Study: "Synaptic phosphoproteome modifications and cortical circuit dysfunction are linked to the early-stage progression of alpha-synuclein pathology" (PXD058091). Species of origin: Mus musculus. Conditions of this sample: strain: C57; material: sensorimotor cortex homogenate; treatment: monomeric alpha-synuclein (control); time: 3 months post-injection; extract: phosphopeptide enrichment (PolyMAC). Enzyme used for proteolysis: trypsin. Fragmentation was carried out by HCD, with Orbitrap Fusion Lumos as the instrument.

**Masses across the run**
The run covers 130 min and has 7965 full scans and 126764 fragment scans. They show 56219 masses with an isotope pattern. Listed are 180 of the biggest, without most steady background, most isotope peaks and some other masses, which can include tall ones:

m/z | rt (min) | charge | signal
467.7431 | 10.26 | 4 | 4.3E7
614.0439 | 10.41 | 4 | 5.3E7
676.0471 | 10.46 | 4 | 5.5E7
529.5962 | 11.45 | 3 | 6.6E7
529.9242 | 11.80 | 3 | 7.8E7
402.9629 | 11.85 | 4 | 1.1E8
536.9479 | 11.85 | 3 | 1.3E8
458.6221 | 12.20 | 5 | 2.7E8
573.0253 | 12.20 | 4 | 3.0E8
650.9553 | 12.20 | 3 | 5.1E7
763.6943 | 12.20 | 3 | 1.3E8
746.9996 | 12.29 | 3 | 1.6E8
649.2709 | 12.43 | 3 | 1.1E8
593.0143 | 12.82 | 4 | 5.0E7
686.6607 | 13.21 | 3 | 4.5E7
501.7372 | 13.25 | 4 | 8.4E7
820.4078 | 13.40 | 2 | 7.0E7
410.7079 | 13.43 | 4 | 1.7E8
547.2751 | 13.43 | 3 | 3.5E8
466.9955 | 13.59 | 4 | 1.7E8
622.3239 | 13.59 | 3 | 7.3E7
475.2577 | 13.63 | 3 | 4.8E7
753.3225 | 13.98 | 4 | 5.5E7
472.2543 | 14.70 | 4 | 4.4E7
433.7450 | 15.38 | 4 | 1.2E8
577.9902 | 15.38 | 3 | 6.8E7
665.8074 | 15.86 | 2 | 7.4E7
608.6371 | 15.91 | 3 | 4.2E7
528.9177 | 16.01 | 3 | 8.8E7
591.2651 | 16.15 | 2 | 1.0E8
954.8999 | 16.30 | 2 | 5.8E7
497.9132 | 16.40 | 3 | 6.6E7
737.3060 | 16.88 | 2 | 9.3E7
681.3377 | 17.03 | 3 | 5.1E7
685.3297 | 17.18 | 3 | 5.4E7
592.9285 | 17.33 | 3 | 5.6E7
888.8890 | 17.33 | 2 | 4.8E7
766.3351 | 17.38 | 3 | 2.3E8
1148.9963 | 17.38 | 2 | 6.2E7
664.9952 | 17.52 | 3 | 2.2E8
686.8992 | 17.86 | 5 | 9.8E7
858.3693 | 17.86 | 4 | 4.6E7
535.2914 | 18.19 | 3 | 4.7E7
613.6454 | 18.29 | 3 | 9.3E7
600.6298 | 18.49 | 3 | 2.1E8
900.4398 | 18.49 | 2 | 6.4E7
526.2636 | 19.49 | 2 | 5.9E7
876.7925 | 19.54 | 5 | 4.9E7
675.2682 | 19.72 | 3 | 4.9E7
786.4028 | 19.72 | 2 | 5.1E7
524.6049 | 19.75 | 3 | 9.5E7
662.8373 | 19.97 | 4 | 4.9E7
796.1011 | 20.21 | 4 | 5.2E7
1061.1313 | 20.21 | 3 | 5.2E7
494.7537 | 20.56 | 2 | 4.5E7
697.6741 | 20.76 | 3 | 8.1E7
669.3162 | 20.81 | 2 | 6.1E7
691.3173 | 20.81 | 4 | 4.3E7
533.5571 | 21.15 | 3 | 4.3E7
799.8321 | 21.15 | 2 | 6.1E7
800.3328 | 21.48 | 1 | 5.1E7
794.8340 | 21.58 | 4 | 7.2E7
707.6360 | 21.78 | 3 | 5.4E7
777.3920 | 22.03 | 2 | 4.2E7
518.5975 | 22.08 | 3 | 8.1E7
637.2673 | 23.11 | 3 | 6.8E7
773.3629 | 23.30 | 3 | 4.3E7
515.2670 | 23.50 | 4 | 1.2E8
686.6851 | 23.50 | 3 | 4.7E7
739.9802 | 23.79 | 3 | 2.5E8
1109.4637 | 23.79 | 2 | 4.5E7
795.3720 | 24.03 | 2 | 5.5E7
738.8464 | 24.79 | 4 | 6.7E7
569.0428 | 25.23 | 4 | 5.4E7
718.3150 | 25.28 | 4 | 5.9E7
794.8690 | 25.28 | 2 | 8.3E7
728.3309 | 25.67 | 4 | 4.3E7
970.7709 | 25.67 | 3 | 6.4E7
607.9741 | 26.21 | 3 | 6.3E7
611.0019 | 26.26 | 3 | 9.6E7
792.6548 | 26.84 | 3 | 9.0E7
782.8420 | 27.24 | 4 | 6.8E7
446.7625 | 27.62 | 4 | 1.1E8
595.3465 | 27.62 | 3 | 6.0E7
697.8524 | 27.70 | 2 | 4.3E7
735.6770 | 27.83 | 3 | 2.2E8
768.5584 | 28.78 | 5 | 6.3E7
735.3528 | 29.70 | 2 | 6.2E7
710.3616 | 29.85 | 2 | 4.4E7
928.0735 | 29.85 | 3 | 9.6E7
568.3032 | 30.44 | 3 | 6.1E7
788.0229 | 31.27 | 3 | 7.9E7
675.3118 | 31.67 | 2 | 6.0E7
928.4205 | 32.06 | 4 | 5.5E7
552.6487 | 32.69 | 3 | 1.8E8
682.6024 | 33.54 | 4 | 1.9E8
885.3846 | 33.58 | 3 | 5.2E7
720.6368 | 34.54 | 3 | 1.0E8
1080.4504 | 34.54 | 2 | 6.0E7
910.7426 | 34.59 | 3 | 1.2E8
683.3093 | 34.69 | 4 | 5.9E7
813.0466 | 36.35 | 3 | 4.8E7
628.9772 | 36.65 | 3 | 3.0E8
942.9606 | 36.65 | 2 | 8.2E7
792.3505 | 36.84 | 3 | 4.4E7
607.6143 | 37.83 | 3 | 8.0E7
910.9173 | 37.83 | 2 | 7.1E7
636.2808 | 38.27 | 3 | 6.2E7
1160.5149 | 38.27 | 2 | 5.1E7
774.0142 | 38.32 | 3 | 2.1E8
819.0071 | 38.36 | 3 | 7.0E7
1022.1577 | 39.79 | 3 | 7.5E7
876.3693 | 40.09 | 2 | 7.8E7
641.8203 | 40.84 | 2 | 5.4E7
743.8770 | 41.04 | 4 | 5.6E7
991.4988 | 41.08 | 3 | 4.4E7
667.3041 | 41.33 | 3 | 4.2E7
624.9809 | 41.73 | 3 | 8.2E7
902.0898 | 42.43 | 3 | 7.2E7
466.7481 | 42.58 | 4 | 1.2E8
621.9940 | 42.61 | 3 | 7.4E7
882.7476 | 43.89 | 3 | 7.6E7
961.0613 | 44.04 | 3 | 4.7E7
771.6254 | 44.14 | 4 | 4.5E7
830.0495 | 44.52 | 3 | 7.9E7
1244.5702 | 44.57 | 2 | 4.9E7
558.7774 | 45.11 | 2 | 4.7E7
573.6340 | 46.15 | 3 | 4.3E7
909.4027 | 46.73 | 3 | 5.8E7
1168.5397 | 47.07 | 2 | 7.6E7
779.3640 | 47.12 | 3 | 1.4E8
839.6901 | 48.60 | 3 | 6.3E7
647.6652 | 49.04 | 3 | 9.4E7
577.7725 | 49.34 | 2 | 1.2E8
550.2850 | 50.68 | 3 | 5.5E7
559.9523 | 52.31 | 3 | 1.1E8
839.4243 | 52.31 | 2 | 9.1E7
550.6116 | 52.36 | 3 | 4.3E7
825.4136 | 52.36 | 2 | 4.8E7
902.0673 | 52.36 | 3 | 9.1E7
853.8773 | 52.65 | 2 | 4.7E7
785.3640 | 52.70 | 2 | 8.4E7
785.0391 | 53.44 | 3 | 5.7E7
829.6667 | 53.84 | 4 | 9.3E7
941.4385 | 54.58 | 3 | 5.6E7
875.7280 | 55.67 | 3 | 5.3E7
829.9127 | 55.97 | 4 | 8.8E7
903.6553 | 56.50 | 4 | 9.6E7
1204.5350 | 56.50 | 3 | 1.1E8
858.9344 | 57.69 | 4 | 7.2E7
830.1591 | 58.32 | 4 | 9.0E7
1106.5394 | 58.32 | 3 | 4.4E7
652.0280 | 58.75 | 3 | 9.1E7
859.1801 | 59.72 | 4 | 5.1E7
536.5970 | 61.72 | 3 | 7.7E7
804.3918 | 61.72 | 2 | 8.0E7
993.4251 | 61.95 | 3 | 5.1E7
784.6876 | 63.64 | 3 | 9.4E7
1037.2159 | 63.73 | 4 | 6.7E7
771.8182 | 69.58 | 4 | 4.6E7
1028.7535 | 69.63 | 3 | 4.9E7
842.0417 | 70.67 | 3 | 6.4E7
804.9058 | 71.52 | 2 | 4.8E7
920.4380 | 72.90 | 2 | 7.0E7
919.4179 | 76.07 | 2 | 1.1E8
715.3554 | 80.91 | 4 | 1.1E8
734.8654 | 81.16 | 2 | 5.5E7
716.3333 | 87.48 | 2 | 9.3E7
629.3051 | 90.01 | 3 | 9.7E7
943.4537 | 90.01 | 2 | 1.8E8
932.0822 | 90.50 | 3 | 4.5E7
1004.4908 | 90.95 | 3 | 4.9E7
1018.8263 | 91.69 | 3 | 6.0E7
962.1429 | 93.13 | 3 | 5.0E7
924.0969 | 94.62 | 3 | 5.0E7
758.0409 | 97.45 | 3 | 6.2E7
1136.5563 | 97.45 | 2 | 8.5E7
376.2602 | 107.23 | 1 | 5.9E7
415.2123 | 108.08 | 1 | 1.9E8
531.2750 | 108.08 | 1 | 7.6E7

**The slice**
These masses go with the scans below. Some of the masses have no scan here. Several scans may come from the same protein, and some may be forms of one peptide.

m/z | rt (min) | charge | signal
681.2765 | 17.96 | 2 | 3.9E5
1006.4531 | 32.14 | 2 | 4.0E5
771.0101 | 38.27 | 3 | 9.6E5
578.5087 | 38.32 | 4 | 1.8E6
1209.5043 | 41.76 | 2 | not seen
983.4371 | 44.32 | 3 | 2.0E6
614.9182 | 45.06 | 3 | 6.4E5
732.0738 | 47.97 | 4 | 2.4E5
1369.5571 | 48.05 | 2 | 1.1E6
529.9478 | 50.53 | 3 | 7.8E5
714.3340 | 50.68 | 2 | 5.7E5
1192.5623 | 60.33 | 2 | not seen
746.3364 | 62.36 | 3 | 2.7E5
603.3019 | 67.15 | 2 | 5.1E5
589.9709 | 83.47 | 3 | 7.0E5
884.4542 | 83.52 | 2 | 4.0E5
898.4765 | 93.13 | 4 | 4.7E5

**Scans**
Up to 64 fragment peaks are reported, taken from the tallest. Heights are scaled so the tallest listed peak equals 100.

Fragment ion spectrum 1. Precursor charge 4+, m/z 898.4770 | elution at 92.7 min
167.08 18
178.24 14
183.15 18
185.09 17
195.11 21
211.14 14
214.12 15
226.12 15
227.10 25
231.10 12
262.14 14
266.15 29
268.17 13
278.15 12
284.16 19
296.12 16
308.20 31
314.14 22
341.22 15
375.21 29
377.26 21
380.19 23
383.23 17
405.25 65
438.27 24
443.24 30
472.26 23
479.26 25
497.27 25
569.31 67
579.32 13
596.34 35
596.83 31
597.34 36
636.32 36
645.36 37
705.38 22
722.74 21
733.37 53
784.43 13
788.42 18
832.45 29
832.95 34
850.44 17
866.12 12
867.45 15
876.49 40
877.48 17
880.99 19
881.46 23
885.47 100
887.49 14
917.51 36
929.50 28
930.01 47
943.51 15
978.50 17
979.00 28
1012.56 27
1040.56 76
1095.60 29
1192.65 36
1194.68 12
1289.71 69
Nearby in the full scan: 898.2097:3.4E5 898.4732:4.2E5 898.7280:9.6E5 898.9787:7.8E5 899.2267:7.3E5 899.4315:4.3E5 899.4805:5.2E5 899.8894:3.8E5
Assigned peaks: y9 885.47; y13 1289.71; PPPL internal 405.25; y19-H3PO4++ isotope 930.01; y13++ 645.36; y12++ isotope 597.34; y12 1192.65; PPLPC[Carbamidomethyl]A internal 636.32; b6 596.34; y17-H3PO4++ isotope 832.95; PPL internal 308.20; y12++ 596.83; y9++ 443.24; APP internal 266.15; y17-H3PO4++ 832.45; y11 1095.60; y19++ isotope 979.00; y19-H3PO4++ 929.50; b5-H2O 479.26; b5 497.27; b4-H2O 380.19; PSV internal 284.16; y18-H3PO4++ 880.99; y8 788.42; y19++ 978.50; PSVV internal 383.23; y9-H2O 867.45; b2 214.12; y2 262.14; b9 887.49; b6-NH3 579.32
What it could be:
1) VNPSVVPPPLPC[Carbamidomethyl]APPLPPPPPT[Phospho]PPPLPPASALSDK (90%)

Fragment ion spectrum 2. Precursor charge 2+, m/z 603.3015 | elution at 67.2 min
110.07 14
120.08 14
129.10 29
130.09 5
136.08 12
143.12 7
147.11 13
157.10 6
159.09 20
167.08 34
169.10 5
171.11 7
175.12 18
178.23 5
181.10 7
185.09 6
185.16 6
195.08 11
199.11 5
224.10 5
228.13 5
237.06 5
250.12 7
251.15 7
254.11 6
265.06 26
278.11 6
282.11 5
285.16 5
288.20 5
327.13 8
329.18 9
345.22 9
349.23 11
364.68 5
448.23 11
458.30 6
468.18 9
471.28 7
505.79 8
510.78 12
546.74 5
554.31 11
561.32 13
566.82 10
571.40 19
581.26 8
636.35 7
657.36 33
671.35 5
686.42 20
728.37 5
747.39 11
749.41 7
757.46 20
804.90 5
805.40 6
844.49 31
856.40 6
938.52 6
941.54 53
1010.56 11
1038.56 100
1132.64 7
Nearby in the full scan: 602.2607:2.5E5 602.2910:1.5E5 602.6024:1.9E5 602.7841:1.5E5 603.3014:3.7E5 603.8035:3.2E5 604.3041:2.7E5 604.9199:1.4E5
Assigned peaks: y9 941.54; b2-H3PO4 167.08; y8 844.49; b2 265.06; y6 686.42; y7 757.46; y5 571.40; y1 175.12; prec-H3PO4++ 554.31; y10-H3PO4 1010.56; y3 345.22; y10-H3PO4++ 505.79; y9++ 471.28; y4 458.30; y2 288.20; a2 237.06
What it could be:
1) PS[Phospho]PSADLLGLR (99%)

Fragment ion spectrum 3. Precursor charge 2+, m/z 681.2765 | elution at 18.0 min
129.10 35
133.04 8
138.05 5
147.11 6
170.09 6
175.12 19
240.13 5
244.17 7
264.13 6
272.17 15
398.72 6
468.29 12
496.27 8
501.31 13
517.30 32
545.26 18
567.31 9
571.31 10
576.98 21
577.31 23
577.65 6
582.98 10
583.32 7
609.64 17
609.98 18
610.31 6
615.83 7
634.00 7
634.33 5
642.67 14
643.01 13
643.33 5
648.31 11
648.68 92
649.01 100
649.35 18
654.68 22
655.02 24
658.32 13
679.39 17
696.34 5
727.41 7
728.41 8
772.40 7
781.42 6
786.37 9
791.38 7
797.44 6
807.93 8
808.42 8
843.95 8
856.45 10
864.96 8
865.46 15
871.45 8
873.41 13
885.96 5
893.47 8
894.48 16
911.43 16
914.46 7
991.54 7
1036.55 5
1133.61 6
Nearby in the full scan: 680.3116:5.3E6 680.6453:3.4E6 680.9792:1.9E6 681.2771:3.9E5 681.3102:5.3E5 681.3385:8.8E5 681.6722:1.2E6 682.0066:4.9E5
Assigned peaks: y1 175.12; y10-H3PO4++ 545.26; y2 272.17; y6 658.32; y8 873.41; y7 786.37
What it could be:
1) SSS[Phospho]FSQGEAEPR (40%)
2) S[Phospho]SSFSQGEAEPR (30%)
3) SS[Phospho]SFSQGEAEPR (15%)

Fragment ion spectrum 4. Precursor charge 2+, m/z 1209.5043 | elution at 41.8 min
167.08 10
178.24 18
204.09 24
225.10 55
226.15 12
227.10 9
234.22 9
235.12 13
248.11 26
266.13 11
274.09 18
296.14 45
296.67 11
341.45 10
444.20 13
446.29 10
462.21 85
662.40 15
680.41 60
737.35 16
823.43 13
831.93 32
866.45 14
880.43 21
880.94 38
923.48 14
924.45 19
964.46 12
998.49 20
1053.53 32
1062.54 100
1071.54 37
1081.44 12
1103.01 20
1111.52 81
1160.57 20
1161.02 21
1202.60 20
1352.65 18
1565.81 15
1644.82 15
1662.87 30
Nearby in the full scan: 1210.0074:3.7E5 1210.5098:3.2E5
Assigned peaks: b5-H3PO4 462.21; y6 680.41; b2 225.10; b3 296.14; y16-H3PO4++ 880.94; y6-H2O 662.40; y4 446.29
What it could be:
1) HSAPS[Phospho]PPVS[Phospho]VGS[Phospho]EEHPHSVLK (75%)
2) anything else (25%)

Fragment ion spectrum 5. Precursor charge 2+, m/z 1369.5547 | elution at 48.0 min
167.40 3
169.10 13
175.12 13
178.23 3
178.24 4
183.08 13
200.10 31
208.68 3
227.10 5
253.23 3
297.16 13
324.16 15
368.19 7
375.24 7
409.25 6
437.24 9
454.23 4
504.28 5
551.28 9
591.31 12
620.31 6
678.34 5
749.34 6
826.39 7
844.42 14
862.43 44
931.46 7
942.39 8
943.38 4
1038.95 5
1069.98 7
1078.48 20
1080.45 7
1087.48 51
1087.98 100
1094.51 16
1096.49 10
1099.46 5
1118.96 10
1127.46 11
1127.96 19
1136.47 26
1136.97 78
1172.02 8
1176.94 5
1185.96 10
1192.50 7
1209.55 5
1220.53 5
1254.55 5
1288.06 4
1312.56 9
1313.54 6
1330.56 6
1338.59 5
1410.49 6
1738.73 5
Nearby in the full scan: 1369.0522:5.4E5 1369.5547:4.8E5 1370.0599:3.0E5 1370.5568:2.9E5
Assigned peaks: y20-H3PO4++ isotope 1136.97; y8 862.43; b2 200.10; y20-H3PO4++ 1136.47; y10-H3PO4 1094.51; PPE internal 324.16; y8-H2O 844.42; y1 175.12; b2-NH3 183.08; b3 297.16; y5 591.31; PPEL internal 437.24; PPELN internal 551.28; y3 375.24; y9-H3PO4 931.46; y10 1192.50; b4 368.19; y6 678.34; y22-H3PO4++ 1220.53; y20-NH3++ 1176.94; y11-H3PO4 1209.55; y4 504.28; y12-H3PO4 1338.59; PELN internal 454.23
What it could be:
1) AQPAPPELNS[Phospho]ESEDYS[Phospho]PSSSETVR isolated at M+1 (45%)
2) AQPAPPELNSES[Phospho]EDYS[Phospho]PSSSETVR isolated at M+1 (45%)

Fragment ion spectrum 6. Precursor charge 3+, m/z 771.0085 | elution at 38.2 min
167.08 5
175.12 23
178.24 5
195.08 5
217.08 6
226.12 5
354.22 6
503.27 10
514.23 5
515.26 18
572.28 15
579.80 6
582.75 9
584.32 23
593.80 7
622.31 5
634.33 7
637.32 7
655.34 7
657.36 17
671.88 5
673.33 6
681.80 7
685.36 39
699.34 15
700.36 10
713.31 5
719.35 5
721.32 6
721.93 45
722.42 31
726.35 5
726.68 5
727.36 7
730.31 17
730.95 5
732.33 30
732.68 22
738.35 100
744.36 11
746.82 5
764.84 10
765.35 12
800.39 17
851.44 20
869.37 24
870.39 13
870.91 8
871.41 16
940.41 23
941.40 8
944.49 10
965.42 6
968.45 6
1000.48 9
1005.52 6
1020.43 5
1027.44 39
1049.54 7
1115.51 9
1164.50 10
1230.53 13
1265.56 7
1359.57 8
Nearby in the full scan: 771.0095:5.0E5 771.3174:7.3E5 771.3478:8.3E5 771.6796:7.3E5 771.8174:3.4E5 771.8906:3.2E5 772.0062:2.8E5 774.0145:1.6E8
Assigned peaks: prec-H3PO4+++ 738.35; y8 1027.44; y6 869.37; y7 940.41; y1 175.12; b9-H3PO4 851.44; y4 572.28; y9 1164.50; y13-H2O++ 764.84; y9++ 582.75; b13-H3PO4++ 637.32; y10 1265.56; y11++ 681.80; b12-H3PO4++ 593.80; b11-H3PO4 1049.54; y8++ 514.23; b14-NH3++ 713.31
What it could be:
1) GS[Phospho]RVN[Deamidated]GLPSPTHSAHC[Carbamidomethyl]SFYR (90%)

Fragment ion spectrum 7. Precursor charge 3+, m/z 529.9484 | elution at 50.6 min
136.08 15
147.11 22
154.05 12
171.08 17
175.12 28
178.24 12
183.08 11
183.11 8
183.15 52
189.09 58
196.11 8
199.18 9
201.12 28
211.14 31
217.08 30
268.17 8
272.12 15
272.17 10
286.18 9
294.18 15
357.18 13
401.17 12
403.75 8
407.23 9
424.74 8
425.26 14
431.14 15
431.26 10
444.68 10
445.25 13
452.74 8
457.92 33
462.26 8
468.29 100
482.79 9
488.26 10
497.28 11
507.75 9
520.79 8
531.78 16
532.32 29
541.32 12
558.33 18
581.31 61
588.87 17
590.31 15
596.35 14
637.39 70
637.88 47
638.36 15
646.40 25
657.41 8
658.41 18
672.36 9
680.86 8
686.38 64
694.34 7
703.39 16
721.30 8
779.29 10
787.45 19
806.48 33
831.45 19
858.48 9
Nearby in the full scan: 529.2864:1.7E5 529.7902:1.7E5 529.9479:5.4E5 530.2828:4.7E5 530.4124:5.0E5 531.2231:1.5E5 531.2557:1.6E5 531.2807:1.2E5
Assigned peaks: y4 468.29; y12-H3PO4++ 637.39; y12++ 686.38; y10++ 581.31; a2 189.09; y12+++ 457.92; b2 217.08; y10-H3PO4++ 532.32; y1 175.12; y11-H3PO4++ 588.87; y9++ 531.78; PPV internal 294.18; prec-H3PO4+++ 497.28; y8++ 488.26; y9-H3PO4++ 482.79
What it could be:
1) SEPLVSGIRT[Phospho]PPVR (85%)
2) SEPLVS[Phospho]GIRTPPVR (10%)

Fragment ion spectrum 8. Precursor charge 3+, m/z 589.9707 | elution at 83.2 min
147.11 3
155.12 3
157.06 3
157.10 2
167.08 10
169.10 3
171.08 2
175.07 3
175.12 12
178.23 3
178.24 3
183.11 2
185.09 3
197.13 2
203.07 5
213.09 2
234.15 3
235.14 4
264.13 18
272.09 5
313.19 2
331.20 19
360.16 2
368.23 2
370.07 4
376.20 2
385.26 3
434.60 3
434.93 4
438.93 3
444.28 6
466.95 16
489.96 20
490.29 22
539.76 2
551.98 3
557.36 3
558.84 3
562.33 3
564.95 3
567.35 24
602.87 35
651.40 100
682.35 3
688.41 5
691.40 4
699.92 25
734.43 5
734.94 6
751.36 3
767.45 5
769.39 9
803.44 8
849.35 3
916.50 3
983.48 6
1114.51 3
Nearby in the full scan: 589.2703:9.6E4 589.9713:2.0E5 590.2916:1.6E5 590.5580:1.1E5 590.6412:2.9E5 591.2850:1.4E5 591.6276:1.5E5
Assigned peaks: y11++ 651.40; y10++ 602.87; y12++ 699.92; y9++ 567.35; y12+++ 466.95; y1 175.12; y13-H3PO4++ isotope 734.94; y6 767.45; b3-H3PO4 272.09; y13-H3PO4++ 734.43; b2 203.07; b3 370.07; PA internal 169.10; y9-NH3++ 558.84; a2 175.07; y3 385.26; y3-NH3 368.23; VP internal 197.13
What it could be:
1) SDS[Phospho]PPAPLRPWVPLR (99%)

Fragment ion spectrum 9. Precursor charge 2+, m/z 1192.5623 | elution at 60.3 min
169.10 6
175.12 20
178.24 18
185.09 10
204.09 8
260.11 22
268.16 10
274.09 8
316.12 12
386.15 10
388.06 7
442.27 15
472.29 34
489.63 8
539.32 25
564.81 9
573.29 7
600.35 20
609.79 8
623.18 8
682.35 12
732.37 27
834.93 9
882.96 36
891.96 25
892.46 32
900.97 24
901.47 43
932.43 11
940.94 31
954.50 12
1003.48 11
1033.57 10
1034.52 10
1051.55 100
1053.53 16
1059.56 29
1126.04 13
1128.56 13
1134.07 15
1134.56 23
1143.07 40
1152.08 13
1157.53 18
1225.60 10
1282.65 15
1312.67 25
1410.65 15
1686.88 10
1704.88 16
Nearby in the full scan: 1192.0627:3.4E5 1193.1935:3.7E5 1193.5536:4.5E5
Assigned peaks: y11 1051.55; y20++ isotope 901.47; prec-H3PO4++ 1143.07; y4 472.29; y20-NH3++ 892.46; y20-H2O++ 891.96; y20++ 900.97; b2 260.11; y1 175.12; y6 600.35; y14 1282.65; y10 954.50; y11-NH3 1034.52; SP internal 185.09; PGL internal 268.16; AP internal 169.10
What it could be:
1) VC[Carbamidomethyl]VGS[Phospho]PPGPGLGSSPPGAEGAPSLR isolated at M+1 (85%)
2) VC[Carbamidomethyl]VGSPPGPGLGSS[Phospho]PPGAEGAPSLR isolated at M+1 (5%)

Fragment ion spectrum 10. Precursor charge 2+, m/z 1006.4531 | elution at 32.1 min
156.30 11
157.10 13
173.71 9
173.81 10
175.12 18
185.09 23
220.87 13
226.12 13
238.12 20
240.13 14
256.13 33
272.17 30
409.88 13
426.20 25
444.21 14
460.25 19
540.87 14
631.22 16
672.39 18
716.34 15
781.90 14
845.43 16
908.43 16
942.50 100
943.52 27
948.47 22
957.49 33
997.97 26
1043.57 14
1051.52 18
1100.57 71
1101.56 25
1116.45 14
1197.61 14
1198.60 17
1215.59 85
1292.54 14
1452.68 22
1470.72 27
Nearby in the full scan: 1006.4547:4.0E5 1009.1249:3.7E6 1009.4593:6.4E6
Assigned peaks: y9 942.50; y12 1215.59; y11 1100.57; b3 256.13; y2 272.17; y15-H3PO4 1470.72; b5-H2O 426.20; b2 185.09; b3-H2O 238.12; y4 460.25; y1 175.12; b5 444.21; a2 157.10
What it could be:
1) SPASTS[Phospho]SVN[Deamidated]GTPGSQLSTPR (90%)

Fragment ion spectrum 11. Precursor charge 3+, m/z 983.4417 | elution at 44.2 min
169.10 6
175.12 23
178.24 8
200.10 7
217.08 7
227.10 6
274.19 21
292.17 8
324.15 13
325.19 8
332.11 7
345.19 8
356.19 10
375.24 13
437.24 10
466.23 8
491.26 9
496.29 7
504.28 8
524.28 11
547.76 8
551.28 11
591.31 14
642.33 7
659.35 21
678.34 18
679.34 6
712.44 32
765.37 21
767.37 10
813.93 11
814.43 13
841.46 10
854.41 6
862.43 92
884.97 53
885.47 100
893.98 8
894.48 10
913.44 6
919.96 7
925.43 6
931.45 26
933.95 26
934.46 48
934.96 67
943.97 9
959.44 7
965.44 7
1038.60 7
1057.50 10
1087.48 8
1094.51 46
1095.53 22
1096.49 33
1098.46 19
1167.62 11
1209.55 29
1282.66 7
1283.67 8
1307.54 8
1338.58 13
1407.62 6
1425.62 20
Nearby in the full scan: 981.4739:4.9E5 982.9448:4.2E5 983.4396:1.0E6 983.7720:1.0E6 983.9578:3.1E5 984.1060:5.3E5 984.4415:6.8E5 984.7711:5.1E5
Assigned peaks: y8 862.43; y10-H3PO4 1094.51; y20-H3PO4++ 1096.49; y11-H3PO4 1209.55; y9-H3PO4 931.45; y1 175.12; y7 765.37; y2 274.19; b6 659.35; y13-H3PO4 1425.62; y6 678.34; y5 591.31; PPE internal 324.15; y12-H3PO4 1338.58; y3 375.24; PPELN internal 551.28; PPEL internal 437.24; b4 491.26; b3-H2O 345.19; y11 1307.54; y4 504.28; y9-H3PO4++ 466.23; y10-H3PO4++ 547.76; b2 292.17; b6-NH3 642.33; AQ internal 200.10; SE internal 217.08; SED internal 332.11; PE internal 227.10; PA internal 169.10
What it could be:
1) YKAQPAPPELNSESEDYS[Phospho]PSSSETVR (90%)

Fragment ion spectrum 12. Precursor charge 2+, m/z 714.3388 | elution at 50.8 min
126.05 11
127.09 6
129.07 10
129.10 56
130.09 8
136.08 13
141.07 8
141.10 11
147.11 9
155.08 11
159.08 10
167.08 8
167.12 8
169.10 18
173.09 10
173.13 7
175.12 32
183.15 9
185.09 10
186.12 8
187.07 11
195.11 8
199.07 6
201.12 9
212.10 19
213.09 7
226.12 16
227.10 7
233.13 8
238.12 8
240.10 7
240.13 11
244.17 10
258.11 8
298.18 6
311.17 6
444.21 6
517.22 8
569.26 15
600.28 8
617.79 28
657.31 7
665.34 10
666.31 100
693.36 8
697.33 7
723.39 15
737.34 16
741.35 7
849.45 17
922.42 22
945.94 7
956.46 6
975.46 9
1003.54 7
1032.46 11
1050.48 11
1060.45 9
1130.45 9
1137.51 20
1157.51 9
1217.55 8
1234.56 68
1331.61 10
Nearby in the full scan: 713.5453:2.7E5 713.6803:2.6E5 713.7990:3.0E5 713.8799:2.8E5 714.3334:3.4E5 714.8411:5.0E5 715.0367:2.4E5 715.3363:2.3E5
Assigned peaks: none made
What it could be: not identified

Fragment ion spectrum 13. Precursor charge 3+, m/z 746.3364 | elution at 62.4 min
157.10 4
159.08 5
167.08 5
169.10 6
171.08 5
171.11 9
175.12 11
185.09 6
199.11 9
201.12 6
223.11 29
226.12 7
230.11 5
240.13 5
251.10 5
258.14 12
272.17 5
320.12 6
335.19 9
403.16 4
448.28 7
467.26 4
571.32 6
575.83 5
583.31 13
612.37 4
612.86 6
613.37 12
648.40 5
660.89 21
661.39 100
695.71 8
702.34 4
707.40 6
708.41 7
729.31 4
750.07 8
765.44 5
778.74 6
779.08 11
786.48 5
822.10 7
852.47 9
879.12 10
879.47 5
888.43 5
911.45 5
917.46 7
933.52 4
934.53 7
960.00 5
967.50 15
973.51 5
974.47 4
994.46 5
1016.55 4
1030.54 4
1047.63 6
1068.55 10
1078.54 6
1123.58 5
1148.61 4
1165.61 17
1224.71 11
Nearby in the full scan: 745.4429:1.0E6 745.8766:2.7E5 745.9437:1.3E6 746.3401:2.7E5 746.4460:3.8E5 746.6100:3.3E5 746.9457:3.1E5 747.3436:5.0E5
Assigned peaks: y11 1165.61; y9 967.50; y11++ 583.31; y10 1068.55; y8 852.47; y3 335.19; y4 448.28; b3 230.11
What it could be:
1) AASADS[Phospho]TTEGTPTDGFTVLSTK (25%)
2) AASADSTTEGT[Phospho]PTDGFTVLSTK (25%)
3) AASADSTT[Phospho]EGTPTDGFTVLSTK (15%)
4) AASADST[Phospho]TEGTPTDGFTVLSTK (15%)
5) anything else (20%)

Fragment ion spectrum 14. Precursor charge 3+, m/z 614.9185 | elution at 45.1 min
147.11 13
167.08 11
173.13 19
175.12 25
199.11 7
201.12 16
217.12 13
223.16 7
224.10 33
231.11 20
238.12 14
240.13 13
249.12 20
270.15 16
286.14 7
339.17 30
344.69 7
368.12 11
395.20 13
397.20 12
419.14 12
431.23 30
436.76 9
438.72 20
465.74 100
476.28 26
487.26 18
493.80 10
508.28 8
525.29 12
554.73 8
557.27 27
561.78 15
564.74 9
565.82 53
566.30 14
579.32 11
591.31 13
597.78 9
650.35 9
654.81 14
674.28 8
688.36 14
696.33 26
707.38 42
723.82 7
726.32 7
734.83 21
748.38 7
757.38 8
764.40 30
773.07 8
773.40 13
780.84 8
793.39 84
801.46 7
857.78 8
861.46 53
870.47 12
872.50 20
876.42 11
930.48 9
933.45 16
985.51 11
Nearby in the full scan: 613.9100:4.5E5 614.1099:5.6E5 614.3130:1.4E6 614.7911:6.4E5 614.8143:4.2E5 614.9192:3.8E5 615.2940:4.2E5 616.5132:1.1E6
Assigned peaks: y4 476.28; y1 175.12; y13-H3PO4++ 734.83; a2 249.12; y10-H3PO4++ 561.78; y12-H3PO4++ 654.81; y6 688.36; y5 591.31; y8-H3PO4 870.47; b3-H2O 419.14; y7-H3PO4 757.38; y6++ 344.69
What it could be:
1) EFC[Carbamidomethyl]ADHDIS[Phospho]PDTSLR (99%)

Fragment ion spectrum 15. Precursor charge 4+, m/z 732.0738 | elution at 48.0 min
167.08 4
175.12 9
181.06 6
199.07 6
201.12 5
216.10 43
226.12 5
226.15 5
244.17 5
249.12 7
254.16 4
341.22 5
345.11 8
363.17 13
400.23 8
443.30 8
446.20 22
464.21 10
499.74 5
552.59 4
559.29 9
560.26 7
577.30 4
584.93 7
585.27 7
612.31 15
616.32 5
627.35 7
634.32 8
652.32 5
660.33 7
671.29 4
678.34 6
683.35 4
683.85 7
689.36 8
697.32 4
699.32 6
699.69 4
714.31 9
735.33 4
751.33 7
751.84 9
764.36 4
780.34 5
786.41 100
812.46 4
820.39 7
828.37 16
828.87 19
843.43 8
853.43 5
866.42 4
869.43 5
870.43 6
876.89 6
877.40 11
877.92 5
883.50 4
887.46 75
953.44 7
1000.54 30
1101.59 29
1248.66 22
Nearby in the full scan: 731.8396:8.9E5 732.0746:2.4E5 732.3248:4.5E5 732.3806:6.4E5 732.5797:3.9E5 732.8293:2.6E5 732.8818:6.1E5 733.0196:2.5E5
Assigned peaks: y14++ isotope 828.87; y14++ 828.37; y15++ isotope 877.40; y12++ isotope 751.84; y1 175.12; y3 400.23; y15+++ 584.93; y12++ 751.33; y4 560.26; y15++ 876.89; b2 226.15; y5 697.32; y14+++ 552.59
What it could be:
1) KPPAFYNSTS[Phospho]PPGPQFEESSHC[Carbamidomethyl]PQR (40%)
2) KPPAFY[Phospho]NSTSPPGPQFEESSHC[Carbamidomethyl]PQR (25%)
3) KPPAFYNS[Phospho]TSPPGPQFEESSHC[Carbamidomethyl]PQR (15%)
4) KPPAFYNST[Phospho]SPPGPQFEESSHC[Carbamidomethyl]PQR (5%)

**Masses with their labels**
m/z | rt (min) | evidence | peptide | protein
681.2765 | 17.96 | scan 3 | SSS[Phospho]FSQGEAEPR (site uncertain) | Speg
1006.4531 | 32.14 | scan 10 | SPASTS[Phospho]SVN[Deamidated]GTPGSQLSTPR | Dclk1
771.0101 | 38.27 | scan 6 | GS[Phospho]RVN[Deamidated]GLPSPTHSAHC[Carbamidomethyl]SFYR | Dclk1
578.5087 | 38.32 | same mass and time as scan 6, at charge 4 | GS[Phospho]RVN[Deamidated]GLPSPTHSAHC[Carbamidomethyl]SFYR | Dclk1
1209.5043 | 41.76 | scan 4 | HSAPS[Phospho]PPVS[Phospho]VGS[Phospho]EEHPHSVLK (uncertain) | Purg, if the peptide is right
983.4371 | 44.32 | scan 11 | YKAQPAPPELNSESEDYS[Phospho]PSSSETVR | Dclk1
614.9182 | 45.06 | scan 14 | EFC[Carbamidomethyl]ADHDIS[Phospho]PDTSLR | Scaf11
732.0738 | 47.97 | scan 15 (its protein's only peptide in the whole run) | KPPAFYNSTS[Phospho]PPGPQFEESSHC[Carbamidomethyl]PQR (site uncertain) | Zc3h6 (rests on one peptide)
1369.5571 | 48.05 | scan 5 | AQPAPPELNS[Phospho]ESEDYS[Phospho]PSSSETVR isolated at M+1 (site uncertain) | Dclk1
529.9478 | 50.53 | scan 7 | SEPLVSGIRT[Phospho]PPVR (site uncertain) | Phactr3
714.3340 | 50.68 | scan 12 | unlabelled | -
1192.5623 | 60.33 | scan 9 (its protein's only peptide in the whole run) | VC[Carbamidomethyl]VGS[Phospho]PPGPGLGSSPPGAEGAPSLR isolated at M+1 (site uncertain) | Ulk2 (rests on one peptide)
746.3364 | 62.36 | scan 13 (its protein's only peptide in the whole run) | AASADS[Phospho]TTEGTPTDGFTVLSTK (site uncertain) | Macroh2a1 (rests on one peptide)
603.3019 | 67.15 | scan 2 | PS[Phospho]PSADLLGLR | Ap2a1
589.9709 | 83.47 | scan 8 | SDS[Phospho]PPAPLRPWVPLR | Speg
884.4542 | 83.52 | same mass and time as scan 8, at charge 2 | SDS[Phospho]PPAPLRPWVPLR | Speg
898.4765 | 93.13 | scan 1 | VNPSVVPPPLPC[Carbamidomethyl]APPLPPPPPT[Phospho]PPPLPPASALSDK | Wipf3

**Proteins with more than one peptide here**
- Scans 3 and 8: 2 peptides of Striated muscle-specific serine/threonine-protein kinase (Speg, Q62407). These scans cover residues 421-435 and 2133-2144 of its 3262 residues.
- Scans 5, 6, 10 and 11: 4 peptides of Serine/threonine-protein kinase DCLK1 (Dclk1, Q9JLM8). These scans cover residues 24-43, 307-326 and 725-750 of its 756 residues.